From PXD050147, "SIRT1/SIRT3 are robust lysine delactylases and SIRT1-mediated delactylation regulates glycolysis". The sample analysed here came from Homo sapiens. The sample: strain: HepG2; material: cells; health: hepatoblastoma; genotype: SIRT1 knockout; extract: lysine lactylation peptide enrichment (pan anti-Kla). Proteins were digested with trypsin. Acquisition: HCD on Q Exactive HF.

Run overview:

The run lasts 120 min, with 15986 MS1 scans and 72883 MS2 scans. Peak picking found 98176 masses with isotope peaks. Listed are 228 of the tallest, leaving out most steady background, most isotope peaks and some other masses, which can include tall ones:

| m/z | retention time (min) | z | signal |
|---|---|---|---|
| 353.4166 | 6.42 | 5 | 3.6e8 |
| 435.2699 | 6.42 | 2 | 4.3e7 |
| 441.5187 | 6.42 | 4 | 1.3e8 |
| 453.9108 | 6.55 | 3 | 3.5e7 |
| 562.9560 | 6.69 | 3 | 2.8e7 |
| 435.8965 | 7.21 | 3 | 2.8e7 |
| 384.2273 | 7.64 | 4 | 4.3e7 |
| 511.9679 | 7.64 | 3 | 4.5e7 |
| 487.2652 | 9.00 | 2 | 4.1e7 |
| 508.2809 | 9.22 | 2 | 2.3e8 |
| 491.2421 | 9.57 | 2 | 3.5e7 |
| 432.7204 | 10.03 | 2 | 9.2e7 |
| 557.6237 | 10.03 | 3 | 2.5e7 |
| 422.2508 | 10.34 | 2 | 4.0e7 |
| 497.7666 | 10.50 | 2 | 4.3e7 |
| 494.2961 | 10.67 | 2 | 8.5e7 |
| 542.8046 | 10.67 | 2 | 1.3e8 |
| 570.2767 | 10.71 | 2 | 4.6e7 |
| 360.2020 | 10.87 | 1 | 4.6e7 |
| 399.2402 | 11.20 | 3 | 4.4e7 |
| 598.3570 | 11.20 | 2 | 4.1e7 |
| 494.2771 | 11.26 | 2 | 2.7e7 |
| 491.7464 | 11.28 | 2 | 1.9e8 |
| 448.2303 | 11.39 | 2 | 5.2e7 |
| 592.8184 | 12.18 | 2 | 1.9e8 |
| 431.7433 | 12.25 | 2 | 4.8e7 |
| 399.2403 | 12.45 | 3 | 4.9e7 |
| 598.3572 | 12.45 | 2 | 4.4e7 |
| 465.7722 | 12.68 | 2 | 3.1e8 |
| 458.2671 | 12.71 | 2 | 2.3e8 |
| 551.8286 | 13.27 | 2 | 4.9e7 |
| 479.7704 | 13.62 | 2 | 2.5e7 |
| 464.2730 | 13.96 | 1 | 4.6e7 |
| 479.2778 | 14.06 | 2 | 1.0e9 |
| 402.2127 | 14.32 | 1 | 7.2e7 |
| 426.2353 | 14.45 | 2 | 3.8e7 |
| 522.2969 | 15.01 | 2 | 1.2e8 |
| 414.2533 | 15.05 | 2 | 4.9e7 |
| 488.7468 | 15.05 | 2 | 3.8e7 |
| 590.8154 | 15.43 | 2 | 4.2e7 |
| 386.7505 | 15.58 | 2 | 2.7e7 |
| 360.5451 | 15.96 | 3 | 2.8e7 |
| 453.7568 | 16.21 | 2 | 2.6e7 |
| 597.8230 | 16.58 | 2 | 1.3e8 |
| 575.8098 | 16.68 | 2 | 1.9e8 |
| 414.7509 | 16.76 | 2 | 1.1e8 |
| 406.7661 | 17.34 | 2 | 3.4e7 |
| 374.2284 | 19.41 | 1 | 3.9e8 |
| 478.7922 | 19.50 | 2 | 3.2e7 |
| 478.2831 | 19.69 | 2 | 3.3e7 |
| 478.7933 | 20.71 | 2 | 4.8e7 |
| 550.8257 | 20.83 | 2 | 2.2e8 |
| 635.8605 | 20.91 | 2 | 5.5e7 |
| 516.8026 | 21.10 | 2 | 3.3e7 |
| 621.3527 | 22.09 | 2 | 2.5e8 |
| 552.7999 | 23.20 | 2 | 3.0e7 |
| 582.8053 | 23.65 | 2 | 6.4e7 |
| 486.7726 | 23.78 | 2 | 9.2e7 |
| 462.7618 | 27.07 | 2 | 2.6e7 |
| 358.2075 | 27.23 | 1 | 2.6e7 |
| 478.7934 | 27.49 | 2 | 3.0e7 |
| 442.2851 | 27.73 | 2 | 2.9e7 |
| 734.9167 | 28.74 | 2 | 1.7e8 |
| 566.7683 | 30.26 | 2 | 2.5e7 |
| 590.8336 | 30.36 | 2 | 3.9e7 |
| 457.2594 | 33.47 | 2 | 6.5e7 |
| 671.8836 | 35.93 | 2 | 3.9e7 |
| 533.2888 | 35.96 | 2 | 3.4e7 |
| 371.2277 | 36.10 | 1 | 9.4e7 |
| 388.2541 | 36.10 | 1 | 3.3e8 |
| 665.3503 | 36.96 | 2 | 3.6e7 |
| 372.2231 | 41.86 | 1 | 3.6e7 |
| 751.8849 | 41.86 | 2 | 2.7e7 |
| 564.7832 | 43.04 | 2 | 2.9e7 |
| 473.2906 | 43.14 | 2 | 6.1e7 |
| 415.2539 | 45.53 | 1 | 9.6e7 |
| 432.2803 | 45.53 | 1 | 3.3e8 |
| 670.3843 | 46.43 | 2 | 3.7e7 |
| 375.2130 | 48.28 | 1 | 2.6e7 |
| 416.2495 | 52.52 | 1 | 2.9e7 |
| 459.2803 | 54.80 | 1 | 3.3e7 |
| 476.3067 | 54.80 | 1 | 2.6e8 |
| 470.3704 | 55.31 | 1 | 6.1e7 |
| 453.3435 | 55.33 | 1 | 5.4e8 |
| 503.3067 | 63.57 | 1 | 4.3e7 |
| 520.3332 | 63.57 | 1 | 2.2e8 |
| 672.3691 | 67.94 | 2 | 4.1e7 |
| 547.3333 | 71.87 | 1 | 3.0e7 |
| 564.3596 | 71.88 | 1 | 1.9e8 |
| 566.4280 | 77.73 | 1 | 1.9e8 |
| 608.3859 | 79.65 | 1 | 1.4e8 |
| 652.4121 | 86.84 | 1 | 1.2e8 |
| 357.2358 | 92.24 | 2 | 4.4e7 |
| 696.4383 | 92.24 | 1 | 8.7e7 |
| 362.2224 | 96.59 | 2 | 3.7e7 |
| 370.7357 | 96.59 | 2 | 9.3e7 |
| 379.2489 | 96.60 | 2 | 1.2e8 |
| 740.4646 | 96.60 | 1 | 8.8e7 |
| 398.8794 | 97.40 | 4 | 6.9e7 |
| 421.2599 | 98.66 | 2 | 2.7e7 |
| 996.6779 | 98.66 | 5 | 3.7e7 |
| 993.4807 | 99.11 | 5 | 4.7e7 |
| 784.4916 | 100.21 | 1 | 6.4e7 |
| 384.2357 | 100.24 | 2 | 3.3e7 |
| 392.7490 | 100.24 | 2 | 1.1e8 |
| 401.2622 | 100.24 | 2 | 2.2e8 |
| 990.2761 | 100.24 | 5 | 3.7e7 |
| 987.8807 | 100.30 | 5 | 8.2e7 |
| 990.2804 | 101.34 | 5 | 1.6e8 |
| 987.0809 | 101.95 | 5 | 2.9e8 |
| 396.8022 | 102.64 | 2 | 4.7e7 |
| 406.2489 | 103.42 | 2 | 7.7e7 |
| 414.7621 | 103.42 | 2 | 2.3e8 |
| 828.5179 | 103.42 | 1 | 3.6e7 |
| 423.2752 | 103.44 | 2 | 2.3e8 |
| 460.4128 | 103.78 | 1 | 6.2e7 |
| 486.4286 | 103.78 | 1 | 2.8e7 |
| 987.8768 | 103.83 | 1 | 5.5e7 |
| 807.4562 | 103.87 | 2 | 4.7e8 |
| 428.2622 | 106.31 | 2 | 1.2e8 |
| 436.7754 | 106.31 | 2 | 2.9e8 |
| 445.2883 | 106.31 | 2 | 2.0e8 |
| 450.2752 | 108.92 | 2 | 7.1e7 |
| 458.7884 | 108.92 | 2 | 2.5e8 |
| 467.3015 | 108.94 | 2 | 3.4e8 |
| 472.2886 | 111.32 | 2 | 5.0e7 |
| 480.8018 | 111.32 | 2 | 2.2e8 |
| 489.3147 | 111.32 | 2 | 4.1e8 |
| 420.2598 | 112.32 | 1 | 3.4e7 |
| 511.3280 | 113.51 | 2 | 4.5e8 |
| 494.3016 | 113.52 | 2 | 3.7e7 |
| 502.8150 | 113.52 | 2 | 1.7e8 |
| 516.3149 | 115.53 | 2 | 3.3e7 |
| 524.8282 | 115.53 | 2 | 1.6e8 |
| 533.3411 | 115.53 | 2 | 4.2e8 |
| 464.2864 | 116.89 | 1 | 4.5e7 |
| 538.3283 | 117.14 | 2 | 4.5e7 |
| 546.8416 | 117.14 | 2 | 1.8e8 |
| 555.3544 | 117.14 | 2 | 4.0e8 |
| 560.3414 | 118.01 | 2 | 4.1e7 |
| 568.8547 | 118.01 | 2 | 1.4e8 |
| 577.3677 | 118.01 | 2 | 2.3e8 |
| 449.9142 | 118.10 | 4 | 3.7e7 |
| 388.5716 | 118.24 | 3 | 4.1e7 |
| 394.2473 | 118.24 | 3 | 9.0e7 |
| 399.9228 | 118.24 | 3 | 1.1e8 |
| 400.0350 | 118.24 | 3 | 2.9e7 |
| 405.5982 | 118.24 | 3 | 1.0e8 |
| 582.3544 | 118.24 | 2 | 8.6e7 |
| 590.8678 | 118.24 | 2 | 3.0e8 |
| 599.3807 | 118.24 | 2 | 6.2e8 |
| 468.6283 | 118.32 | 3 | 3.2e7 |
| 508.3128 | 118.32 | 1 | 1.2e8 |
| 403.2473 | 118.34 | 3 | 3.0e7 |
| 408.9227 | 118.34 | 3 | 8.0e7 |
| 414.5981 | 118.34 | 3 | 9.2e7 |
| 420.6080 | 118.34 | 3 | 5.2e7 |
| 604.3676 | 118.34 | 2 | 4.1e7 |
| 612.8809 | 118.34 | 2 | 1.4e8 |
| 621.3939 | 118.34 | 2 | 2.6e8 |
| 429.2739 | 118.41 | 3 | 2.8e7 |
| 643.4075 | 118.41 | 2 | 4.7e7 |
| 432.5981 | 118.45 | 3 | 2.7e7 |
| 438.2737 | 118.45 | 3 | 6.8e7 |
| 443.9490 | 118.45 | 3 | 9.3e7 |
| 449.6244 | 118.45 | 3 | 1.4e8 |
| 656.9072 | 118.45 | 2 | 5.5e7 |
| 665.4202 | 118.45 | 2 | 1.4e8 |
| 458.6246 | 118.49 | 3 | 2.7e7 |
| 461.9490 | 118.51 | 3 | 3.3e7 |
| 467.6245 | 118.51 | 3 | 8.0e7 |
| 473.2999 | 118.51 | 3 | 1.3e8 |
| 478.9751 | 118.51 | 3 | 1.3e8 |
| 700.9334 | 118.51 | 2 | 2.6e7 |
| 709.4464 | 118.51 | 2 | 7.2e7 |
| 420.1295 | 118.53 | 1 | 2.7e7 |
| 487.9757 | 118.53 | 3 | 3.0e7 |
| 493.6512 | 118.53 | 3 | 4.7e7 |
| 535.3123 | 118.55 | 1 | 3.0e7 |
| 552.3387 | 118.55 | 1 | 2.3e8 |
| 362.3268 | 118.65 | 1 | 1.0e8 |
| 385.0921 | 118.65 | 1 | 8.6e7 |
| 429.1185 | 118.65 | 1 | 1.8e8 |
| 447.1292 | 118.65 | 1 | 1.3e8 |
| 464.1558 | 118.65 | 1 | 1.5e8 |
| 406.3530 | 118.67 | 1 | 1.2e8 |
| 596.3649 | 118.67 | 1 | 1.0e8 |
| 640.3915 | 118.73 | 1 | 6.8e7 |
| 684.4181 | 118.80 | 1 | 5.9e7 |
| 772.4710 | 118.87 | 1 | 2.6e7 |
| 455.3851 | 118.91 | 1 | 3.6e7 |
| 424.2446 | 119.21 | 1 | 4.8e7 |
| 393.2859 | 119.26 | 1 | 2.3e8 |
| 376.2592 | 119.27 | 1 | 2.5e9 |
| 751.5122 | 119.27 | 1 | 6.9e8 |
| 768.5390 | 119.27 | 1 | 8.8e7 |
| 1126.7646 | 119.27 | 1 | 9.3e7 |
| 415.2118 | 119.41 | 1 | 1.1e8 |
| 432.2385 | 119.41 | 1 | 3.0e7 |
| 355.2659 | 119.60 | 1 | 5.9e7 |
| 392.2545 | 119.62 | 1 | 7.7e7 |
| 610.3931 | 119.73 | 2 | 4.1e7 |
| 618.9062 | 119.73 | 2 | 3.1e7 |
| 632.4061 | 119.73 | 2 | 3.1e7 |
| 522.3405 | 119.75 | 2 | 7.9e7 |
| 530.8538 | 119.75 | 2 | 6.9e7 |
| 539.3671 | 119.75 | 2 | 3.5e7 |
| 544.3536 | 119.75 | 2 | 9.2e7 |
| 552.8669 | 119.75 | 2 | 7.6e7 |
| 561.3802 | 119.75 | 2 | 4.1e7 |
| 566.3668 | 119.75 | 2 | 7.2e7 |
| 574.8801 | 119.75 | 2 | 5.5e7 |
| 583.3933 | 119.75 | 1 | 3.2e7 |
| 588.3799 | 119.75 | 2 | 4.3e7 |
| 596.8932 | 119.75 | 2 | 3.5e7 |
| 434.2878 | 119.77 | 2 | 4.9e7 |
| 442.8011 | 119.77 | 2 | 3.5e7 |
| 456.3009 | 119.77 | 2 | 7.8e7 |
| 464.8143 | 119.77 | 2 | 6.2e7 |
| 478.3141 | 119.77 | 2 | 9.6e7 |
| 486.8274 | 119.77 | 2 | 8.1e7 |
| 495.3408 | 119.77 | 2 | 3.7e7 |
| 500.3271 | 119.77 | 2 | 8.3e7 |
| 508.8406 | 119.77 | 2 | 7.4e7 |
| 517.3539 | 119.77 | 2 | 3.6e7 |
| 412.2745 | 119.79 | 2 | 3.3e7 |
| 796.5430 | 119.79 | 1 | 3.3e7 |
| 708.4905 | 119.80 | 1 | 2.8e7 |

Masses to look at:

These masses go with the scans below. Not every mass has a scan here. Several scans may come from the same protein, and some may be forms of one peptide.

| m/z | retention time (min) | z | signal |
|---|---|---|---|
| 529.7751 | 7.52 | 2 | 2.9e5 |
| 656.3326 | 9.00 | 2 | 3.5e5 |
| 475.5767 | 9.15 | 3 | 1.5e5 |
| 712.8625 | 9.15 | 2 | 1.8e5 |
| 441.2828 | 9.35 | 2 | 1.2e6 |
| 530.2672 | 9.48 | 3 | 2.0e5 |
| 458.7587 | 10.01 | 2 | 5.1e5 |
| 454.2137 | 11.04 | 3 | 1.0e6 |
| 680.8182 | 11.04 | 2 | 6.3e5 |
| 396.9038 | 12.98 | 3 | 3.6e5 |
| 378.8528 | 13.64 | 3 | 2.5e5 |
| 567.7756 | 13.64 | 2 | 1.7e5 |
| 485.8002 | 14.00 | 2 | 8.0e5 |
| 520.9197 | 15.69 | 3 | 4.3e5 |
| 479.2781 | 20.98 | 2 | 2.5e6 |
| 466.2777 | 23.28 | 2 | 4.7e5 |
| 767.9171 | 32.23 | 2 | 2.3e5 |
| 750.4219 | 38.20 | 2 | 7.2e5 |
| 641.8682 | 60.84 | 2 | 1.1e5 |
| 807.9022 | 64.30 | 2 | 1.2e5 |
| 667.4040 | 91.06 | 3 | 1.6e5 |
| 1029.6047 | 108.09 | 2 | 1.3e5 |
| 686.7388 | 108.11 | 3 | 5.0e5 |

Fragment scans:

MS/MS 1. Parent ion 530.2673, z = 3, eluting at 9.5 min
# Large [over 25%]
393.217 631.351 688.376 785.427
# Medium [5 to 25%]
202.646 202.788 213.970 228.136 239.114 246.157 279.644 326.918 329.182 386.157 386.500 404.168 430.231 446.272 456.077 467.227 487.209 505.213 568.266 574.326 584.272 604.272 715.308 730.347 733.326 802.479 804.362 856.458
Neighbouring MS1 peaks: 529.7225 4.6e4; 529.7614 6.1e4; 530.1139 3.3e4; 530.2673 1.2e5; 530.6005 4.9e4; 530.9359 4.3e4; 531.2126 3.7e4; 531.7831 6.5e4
Peptide matches:
* EHHTVEAPGGQK(lac)AR [90%]
Identified fragments: 239.11 is a2, 246.16 is y2, 329.18 is int(QK(lac)), 386.16 is b3-H2O, 393.22 is y7++, 404.17 is b3, 446.27 is y3, 467.23 is int(HTVE), 487.21 is b4-H2O, 505.21 is b4, 574.33 is y4, 631.35 is y5, 688.38 is y6, 715.31 is b6-H2O, 733.33 is b6, 785.43 is y7, 804.36 is b7, 856.46 is y8

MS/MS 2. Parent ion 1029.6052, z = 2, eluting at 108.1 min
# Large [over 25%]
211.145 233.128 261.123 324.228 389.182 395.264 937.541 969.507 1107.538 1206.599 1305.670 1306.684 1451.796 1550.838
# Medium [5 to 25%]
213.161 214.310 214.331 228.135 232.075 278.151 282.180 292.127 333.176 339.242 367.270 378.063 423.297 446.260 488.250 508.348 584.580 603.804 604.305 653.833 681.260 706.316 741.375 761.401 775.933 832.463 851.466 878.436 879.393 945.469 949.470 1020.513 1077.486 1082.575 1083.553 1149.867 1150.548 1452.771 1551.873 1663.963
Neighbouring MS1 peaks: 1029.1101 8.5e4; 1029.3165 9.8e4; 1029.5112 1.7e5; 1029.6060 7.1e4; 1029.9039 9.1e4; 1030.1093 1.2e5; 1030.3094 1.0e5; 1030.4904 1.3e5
Peptide matches:
* ALPLIVGAQLIHADK(lac)LGEK [70%]
* another sequence or form [30%]
Identified fragments: 228.14 is int(VGA), 282.18 is b3, 324.23 is int(LPL), 333.18 is y3, 367.27 is a4, 395.26 is b4, 423.30 is int(PLIV), 446.26 is y4, 508.35 is b5, 761.40 is y6, 775.93 is y14++, 832.46 is y15++, 937.54 is y17++, 969.51 is y8, 1082.58 is y9, 1306.68 is y11-NH3, 1451.80 is y13, 1550.84 is y14, 1663.96 is y15

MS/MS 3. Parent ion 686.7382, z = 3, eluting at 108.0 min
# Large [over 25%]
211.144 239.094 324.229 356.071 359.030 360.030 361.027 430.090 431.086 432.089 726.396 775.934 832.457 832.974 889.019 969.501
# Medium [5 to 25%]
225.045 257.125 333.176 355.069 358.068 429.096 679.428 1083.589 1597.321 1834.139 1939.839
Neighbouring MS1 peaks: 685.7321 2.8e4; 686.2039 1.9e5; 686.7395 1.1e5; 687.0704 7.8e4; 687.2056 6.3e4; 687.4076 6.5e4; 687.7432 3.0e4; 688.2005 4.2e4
Peptide matches:
* ALPLIVGAQLIHADK(lac)LGEK [40%]
* another sequence or form [60%]
Identified fragments: 257.13 is int(GAQ), 324.23 is int(LPL), 333.18 is y3, 726.40 is y13++, 775.93 is y14++, 889.02 is y16++, 969.50 is y8

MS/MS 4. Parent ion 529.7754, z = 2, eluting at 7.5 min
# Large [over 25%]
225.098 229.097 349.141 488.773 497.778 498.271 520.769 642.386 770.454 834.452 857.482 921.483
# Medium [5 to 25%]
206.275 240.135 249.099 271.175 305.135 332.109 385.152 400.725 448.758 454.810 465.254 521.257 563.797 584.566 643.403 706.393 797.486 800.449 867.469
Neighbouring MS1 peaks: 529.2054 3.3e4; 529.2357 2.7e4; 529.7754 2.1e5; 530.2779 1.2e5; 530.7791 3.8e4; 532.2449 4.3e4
Peptide matches:
* HSQM(ox)AK(lac)IR [40%]
* another sequence or form [60%]
Identified fragments: 225.10 is b2, 271.18 is y2-NH3, 497.78 is parent-CH4SO++, 520.77 is parent-H2O++, 521.26 is parent-NH3++, 706.39 is y5, 770.45 is y6-CH4SO, 834.45 is y6, 857.48 is y7-CH4SO, 921.48 is y7

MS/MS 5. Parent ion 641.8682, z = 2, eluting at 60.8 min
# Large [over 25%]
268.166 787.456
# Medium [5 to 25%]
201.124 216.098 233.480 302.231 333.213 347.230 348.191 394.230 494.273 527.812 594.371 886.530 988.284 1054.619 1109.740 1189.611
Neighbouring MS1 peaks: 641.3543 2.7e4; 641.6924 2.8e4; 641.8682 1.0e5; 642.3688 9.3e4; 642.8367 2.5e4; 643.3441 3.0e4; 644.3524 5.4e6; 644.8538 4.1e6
Peptide matches:
* EVPAVPETLK(lac)K [35%]
* EVPAVPETLKK(lac) [5%]
* another sequence or form [60%]
Identified fragments, taking the likeliest candidate: 201.12 is a2, 268.17 is int(VPA), 347.23 is y2, 394.23 is y6++, 527.81 is y9++, 787.46 is y6, 886.53 is y7, 1054.62 is y9

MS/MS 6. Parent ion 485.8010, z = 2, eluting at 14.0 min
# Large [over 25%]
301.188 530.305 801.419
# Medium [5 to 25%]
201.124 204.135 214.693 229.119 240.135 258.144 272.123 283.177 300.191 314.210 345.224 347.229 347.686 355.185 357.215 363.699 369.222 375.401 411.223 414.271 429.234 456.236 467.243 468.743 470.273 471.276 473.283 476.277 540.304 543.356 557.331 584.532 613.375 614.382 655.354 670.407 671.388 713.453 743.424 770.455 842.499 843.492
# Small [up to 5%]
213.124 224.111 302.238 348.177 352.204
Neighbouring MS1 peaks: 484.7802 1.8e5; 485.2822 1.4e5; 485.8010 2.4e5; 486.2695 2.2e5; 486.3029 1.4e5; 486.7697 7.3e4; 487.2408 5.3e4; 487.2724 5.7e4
Peptide matches:
* KEVK(lac)LPGK [75%]
* another sequence or form [25%]
Identified fragments: 204.14 is y2, 240.14 is b2-H2O, 258.14 is b2, 283.18 is y3-H2O, 301.19 is y3, 357.22 is b3, 411.22 is int(EVK(lac)-H2O), 414.27 is y4, 429.23 is int(EVK(lac)), 540.30 is b4-NH3, 557.33 is b4, 614.38 is y5, 670.41 is b5, 713.45 is y6, 842.50 is y7

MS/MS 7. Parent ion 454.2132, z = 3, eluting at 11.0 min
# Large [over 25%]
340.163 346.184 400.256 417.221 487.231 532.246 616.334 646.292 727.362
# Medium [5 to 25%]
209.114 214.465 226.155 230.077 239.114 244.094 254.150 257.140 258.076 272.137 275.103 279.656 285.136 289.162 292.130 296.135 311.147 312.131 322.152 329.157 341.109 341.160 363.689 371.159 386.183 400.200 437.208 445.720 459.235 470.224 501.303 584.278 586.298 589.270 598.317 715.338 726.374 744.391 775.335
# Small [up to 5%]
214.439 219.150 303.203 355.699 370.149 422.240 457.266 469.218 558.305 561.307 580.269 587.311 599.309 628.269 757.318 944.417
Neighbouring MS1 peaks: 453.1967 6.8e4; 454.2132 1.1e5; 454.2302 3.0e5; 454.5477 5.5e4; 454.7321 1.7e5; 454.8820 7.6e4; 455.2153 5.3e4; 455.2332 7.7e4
Peptide matches:
* TTHFVEGGDAGNR [99%]
Identified fragments: 209.11 is y4++, 230.08 is int(GGD), 239.11 is int(TH), 244.09 is int(EGG), 257.14 is int(HF-CO), 272.14 is y2-NH3, 285.14 is int(HF), 289.16 is y2, 322.15 is b3-H2O, 329.16 is y3-NH3, 340.16 is b3, 341.16 is y10+++, 346.18 is y3, 386.18 is int(THF), 417.22 is y4, 459.24 is a4, 469.22 is b4-H2O, 487.23 is b4, 532.25 is y5, 558.31 is a5, 586.30 is b5, 589.27 is y6, 646.29 is y7, 715.34 is b6, 757.32 is y8-H2O, 775.34 is y8, 944.42 is b9

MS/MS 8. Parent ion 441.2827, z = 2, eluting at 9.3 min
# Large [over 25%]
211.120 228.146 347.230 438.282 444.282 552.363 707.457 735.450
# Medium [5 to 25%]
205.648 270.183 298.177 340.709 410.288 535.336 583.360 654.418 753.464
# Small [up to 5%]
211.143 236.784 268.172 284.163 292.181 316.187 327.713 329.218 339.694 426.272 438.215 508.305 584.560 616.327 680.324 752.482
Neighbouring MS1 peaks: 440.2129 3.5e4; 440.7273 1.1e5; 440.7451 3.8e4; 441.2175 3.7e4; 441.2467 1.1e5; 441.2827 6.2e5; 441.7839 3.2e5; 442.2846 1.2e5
Peptide matches:
* ARPLPK(lac)K [75%]
* another sequence or form [25%]
Identified fragments: 211.12 is b2-NH3, 211.14 is int(PL), 228.15 is b2, 268.17 is b5++, 270.18 is int(PK(lac)-CO), 298.18 is int(PK(lac)), 327.71 is y5++, 329.22 is y2-H2O, 347.23 is y2, 410.29 is a4, 426.27 is y3-H2O, 438.28 is b4, 444.28 is y3, 535.34 is b5, 654.42 is y5, 707.46 is a6, 735.45 is b6

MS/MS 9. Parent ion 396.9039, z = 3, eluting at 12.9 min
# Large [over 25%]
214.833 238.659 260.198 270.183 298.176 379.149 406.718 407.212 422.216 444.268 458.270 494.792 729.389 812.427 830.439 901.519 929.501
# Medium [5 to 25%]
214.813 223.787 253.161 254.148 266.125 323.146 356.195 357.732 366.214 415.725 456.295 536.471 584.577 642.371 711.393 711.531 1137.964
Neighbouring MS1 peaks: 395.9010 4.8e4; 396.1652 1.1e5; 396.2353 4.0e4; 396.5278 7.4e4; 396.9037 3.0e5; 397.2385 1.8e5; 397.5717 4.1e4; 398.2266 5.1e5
Peptide matches:
* K(lac)TRPSSTVIK [75%]
* another sequence or form [25%]
Identified fragments: 260.20 is y2, 356.20 is b6-H2O++, 366.21 is y7++, 406.72 is b7-H2O++, 407.21 is b7-NH3++, 415.73 is b7++, 444.27 is y8++, 458.27 is b3, 494.79 is y9++, 729.39 is b6, 812.43 is b7-H2O, 830.44 is b7, 929.50 is b8

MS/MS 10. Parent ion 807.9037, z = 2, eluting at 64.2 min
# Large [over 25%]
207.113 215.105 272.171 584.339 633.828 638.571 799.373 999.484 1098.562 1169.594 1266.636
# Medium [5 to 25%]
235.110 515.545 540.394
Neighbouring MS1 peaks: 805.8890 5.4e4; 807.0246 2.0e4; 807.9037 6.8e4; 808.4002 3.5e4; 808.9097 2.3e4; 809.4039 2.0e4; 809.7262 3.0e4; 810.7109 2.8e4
Peptide matches:
* SFNPAVK(lac)NSYYPR [90%]
Identified fragments: 207.11 is a2, 235.11 is b2, 272.17 is y2, 633.83 is y10++, 799.37 is y6, 999.48 is y7, 1098.56 is y8, 1169.59 is y9, 1266.64 is y10

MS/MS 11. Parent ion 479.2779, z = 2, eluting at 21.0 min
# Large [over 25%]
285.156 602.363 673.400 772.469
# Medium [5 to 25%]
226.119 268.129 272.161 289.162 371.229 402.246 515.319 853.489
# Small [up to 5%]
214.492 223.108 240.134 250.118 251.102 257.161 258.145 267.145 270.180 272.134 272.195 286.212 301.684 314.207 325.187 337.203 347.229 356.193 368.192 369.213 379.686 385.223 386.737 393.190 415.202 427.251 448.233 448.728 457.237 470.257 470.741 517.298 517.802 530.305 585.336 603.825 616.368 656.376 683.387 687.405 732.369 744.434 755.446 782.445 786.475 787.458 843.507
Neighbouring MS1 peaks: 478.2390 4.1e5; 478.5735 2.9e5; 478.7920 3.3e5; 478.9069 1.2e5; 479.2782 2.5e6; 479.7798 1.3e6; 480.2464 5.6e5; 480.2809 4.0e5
Peptide matches:
* NVAALK(lac)NR [80%]
* NVAAK(lac)LNR [10%]
Identified fragments, taking the likeliest candidate: 257.16 is a3, 267.15 is b3-H2O, 268.13 is b3-NH3, 272.13 is y2-NH3, 285.16 is b3, 286.21 is int(LK(lac)-CO), 289.16 is y2, 301.68 is y4++, 314.21 is int(LK(lac)), 337.20 is y5++, 356.19 is b4, 585.34 is y4-NH3, 602.36 is y4, 656.38 is y5-NH3, 673.40 is y5, 744.43 is y6, 843.51 is y7

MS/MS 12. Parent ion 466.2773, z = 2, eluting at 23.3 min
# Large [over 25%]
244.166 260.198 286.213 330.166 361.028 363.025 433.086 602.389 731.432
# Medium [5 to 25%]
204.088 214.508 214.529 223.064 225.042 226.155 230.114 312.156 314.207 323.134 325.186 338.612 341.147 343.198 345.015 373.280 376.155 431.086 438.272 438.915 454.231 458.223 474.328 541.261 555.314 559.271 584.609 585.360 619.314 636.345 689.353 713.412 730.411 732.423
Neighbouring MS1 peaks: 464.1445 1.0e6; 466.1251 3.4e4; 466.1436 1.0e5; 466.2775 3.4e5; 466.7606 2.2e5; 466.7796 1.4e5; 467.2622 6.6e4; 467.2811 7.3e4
Peptide matches:
* K(lac)EQTLLK [80%]
* K(lac)EQTLIK [10%]
Identified fragments, taking the likeliest candidate: 260.20 is y2, 312.16 is b2-H2O, 325.19 is int(QTL-H2O), 330.17 is b2, 343.20 is int(QTL), 373.28 is y3, 458.22 is b3, 474.33 is y4, 541.26 is b4-H2O, 559.27 is b4, 585.36 is y5-NH3, 602.39 is y5, 713.41 is y6-H2O, 731.43 is y6

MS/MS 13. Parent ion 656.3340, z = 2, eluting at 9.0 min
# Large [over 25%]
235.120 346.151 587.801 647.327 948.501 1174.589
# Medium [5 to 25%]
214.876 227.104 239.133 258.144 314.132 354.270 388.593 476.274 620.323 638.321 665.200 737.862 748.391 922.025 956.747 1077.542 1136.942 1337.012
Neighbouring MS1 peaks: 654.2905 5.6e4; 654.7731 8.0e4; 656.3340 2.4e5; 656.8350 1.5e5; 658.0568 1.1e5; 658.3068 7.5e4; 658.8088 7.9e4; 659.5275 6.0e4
Peptide matches:
* HPESIQGSK(lac)EK [85%]
* another sequence or form [15%]
Identified fragments: 227.10 is int(PE), 235.12 is b2, 258.14 is y2-H2O, 314.13 is int(PES), 346.15 is b3-H2O, 476.27 is y3, 587.80 is y10++, 620.32 is y5, 647.33 is parent-H2O++, 748.39 is y6, 948.50 is y8, 1077.54 is y9, 1174.59 is y10

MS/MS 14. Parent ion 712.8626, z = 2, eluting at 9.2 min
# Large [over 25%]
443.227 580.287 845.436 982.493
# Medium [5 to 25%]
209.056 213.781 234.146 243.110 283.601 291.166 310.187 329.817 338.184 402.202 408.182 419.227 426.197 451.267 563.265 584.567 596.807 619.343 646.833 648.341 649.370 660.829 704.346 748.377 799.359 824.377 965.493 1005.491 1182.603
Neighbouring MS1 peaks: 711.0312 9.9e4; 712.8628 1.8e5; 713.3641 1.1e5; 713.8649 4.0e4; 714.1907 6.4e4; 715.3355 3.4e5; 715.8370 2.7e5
Peptide matches:
* NQK(lac)HPESIQGSK [90%]
Identified fragments: 234.15 is y2, 243.11 is b2, 291.17 is y3, 310.19 is int(K(lac)H-CO), 338.18 is int(K(lac)H), 402.20 is y4-NH3, 419.23 is y4, 426.20 is b3-NH3, 443.23 is b3, 563.27 is b4-NH3, 580.29 is b4, 619.34 is y6, 646.83 is y11-H2O++, 704.35 is parent-NH3++, 748.38 is y7, 845.44 is y8, 982.49 is y9, 1182.60 is y10

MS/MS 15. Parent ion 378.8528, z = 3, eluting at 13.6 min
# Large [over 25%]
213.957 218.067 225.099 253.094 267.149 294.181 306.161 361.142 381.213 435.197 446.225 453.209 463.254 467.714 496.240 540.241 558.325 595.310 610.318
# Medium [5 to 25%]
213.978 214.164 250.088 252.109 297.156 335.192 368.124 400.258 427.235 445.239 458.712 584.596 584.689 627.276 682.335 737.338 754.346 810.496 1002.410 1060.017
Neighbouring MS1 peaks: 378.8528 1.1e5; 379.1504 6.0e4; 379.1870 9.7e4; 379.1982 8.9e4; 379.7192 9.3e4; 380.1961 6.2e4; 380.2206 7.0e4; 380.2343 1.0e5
Peptide matches:
* K(lac)DHSVDSFK [90%]
Identified fragments: 294.18 is y2, 381.21 is y3, 435.20 is b3-H2O, 453.21 is b3, 458.71 is y8-H2O++, 467.71 is y8++, 496.24 is y4, 540.24 is b4, 595.31 is y5, 682.34 is y6

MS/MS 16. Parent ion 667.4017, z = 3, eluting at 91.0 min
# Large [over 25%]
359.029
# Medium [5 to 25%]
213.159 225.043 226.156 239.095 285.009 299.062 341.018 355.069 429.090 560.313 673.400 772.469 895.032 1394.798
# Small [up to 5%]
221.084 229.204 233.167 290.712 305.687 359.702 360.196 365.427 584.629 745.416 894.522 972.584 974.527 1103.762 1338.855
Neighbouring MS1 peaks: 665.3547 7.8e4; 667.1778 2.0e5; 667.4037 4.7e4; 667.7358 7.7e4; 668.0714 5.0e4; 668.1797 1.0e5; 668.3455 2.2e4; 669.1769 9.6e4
Peptide matches:
* IVPAPKPEPVSLVLK(lac)NAR [40%]
* another sequence or form [60%]
Identified fragments: 213.16 is b2, 360.20 is y3, 560.31 is y4, 673.40 is y5, 772.47 is y6, 894.52 is y16++, 972.58 is y8, 1394.80 is y12

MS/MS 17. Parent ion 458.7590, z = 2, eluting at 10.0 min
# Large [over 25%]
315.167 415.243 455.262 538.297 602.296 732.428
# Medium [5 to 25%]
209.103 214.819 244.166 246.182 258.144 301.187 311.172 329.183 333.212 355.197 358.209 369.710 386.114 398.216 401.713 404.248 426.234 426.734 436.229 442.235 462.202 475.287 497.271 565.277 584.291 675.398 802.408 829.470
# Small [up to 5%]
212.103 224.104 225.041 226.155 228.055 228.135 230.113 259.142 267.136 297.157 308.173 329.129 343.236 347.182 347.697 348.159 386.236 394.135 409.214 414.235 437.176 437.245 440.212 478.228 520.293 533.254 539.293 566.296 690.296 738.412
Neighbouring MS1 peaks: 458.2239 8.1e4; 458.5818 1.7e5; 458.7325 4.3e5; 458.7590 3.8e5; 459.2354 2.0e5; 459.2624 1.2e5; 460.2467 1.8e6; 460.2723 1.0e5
Peptide matches:
* SPGK(lac)AASVK [75%]
* another sequence or form [25%]
Identified fragments: 212.10 is int(AAS-H2O), 224.10 is b3-H2O, 230.11 is int(AAS), 246.18 is y2, 258.14 is int(ASV), 329.18 is int(GK(lac)A), 333.21 is y3, 355.20 is int(PGK(lac)), 358.21 is y7-NH3++, 386.24 is y4-H2O, 404.25 is y4, 414.24 is a4, 415.24 is y8++, 426.23 is int(PGK(lac)A), 442.24 is b4, 475.29 is y5, 497.27 is int(PGK(lac)AA), 566.30 is b6-H2O, 675.40 is y6, 732.43 is y7, 829.47 is y8

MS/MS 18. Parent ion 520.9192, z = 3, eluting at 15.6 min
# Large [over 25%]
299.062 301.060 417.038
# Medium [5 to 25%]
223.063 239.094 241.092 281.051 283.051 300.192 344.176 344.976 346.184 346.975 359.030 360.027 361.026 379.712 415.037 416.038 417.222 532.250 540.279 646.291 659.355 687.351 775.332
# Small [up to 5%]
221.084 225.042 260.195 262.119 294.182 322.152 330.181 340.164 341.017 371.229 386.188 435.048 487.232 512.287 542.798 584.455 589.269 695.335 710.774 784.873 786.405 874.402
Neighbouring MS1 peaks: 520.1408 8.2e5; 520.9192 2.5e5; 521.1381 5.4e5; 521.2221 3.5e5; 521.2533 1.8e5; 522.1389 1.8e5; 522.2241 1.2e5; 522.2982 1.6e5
Against scan 7, the neutral mass is about 200.12 Da heavier. Recurring here: scan 7's y3, y4, y5, y6, y7 and y8. Moved by the same mass: that scan's b3 to 540.28 (b4 here), b4 to 687.35 (b5 here).
Peptide matches:
* K(lac)TTHFVEGGDAGNR [75%]
* another sequence or form [25%]
Identified fragments: 322.15 is int(TTH-H2O), 340.16 is int(TTH), 344.18 is b5++, 346.18 is y3, 386.19 is b3-NH3, 417.22 is y4, 487.23 is int(TTHF), 532.25 is y5, 540.28 is b4, 589.27 is y6, 646.29 is y7, 659.36 is a5, 687.35 is b5, 775.33 is y8, 874.40 is y9

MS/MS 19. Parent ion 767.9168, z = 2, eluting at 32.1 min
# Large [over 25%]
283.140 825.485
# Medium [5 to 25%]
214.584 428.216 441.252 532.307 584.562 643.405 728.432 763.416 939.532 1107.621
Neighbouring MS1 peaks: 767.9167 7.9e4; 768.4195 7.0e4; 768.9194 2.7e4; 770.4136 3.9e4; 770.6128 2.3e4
Peptide matches:
* IAENPANPPVGGK(lac)AK [35%]
* another sequence or form [65%]
Identified fragments: 283.14 is int(NPA), 428.22 is b4, 532.31 is y5, 728.43 is y7, 825.49 is y8, 939.53 is y9, 1107.62 is y11

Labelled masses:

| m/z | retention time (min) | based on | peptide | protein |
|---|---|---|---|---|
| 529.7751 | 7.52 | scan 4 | HSQM(ox)AK(lac)IR (only a guess) | NUFIP1, if the peptide is right |
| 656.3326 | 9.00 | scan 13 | HPESIQGSK(lac)EK | WASHC2A (or a close relative) |
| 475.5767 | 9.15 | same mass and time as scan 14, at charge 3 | NQK(lac)HPESIQGSK | WASHC2A (or a close relative) |
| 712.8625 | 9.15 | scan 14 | NQK(lac)HPESIQGSK | WASHC2A (or a close relative) |
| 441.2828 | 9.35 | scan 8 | ARPLPK(lac)K (uncertain) | HP1BP3, if the peptide is right |
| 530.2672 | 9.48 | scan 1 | EHHTVEAPGGQK(lac)AR | CAMSAP2 |
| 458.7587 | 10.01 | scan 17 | SPGK(lac)AASVK (uncertain) | HP1BP3, if the peptide is right |
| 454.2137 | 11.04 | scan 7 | TTHFVEGGDAGNR | RPL7 |
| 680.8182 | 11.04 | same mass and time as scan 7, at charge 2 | TTHFVEGGDAGNR | RPL7 |
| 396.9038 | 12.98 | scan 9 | K(lac)TRPSSTVIK (uncertain) | HP1BP3, if the peptide is right |
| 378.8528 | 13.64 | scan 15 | K(lac)DHSVDSFK | WASHC2A |
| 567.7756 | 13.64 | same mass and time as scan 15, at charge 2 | K(lac)DHSVDSFK | WASHC2A |
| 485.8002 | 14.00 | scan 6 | KEVK(lac)LPGK (uncertain) | HP1BP3, if the peptide is right |
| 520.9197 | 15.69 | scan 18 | K(lac)TTHFVEGGDAGNR (uncertain) | RPL7, if the peptide is right |
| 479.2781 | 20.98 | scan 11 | NVAALK(lac)NR (uncertain) | MLXIP, if the peptide is right |
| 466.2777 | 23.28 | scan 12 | K(lac)EQTLLK (I or L uncertain) | CAMSAP2 (or a close relative) |
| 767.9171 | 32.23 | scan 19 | IAENPANPPVGGK(lac)AK (only a guess) | WASHC2A (or a close relative), if the peptide is right |
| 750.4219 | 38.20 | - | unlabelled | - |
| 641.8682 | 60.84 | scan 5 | EVPAVPETLK(lac)K (only a guess) | RPL7, if the peptide is right |
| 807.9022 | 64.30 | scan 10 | SFNPAVK(lac)NSYYPR | NUFIP1 |
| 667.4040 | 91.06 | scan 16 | IVPAPKPEPVSLVLK(lac)NAR (only a guess) | MLXIP, if the peptide is right |
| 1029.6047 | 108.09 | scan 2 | ALPLIVGAQLIHADK(lac)LGEK (uncertain) | HP1BP3, if the peptide is right |
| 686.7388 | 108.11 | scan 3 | ALPLIVGAQLIHADK(lac)LGEK (only a guess) | HP1BP3, if the peptide is right |

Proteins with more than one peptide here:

- Scans 1 and 12: 2 peptides of Isoform 2 of Calmodulin-regulated spectrin-associated protein 2 (CAMSAP2, Q08AD1-2). These scans cover residues 204-217 and 220-226 of its 1462 residues. 1 of the peptides could also come from a close relative.
- Scans 13, 14 and 15: 3 peptides of WASH complex subunit 2A (WASHC2A, Q641Q2). These scans cover residues 906-928 of its 1341 residues. 2 of the peptides could also come from a close relative. Scan 19 may belong here too.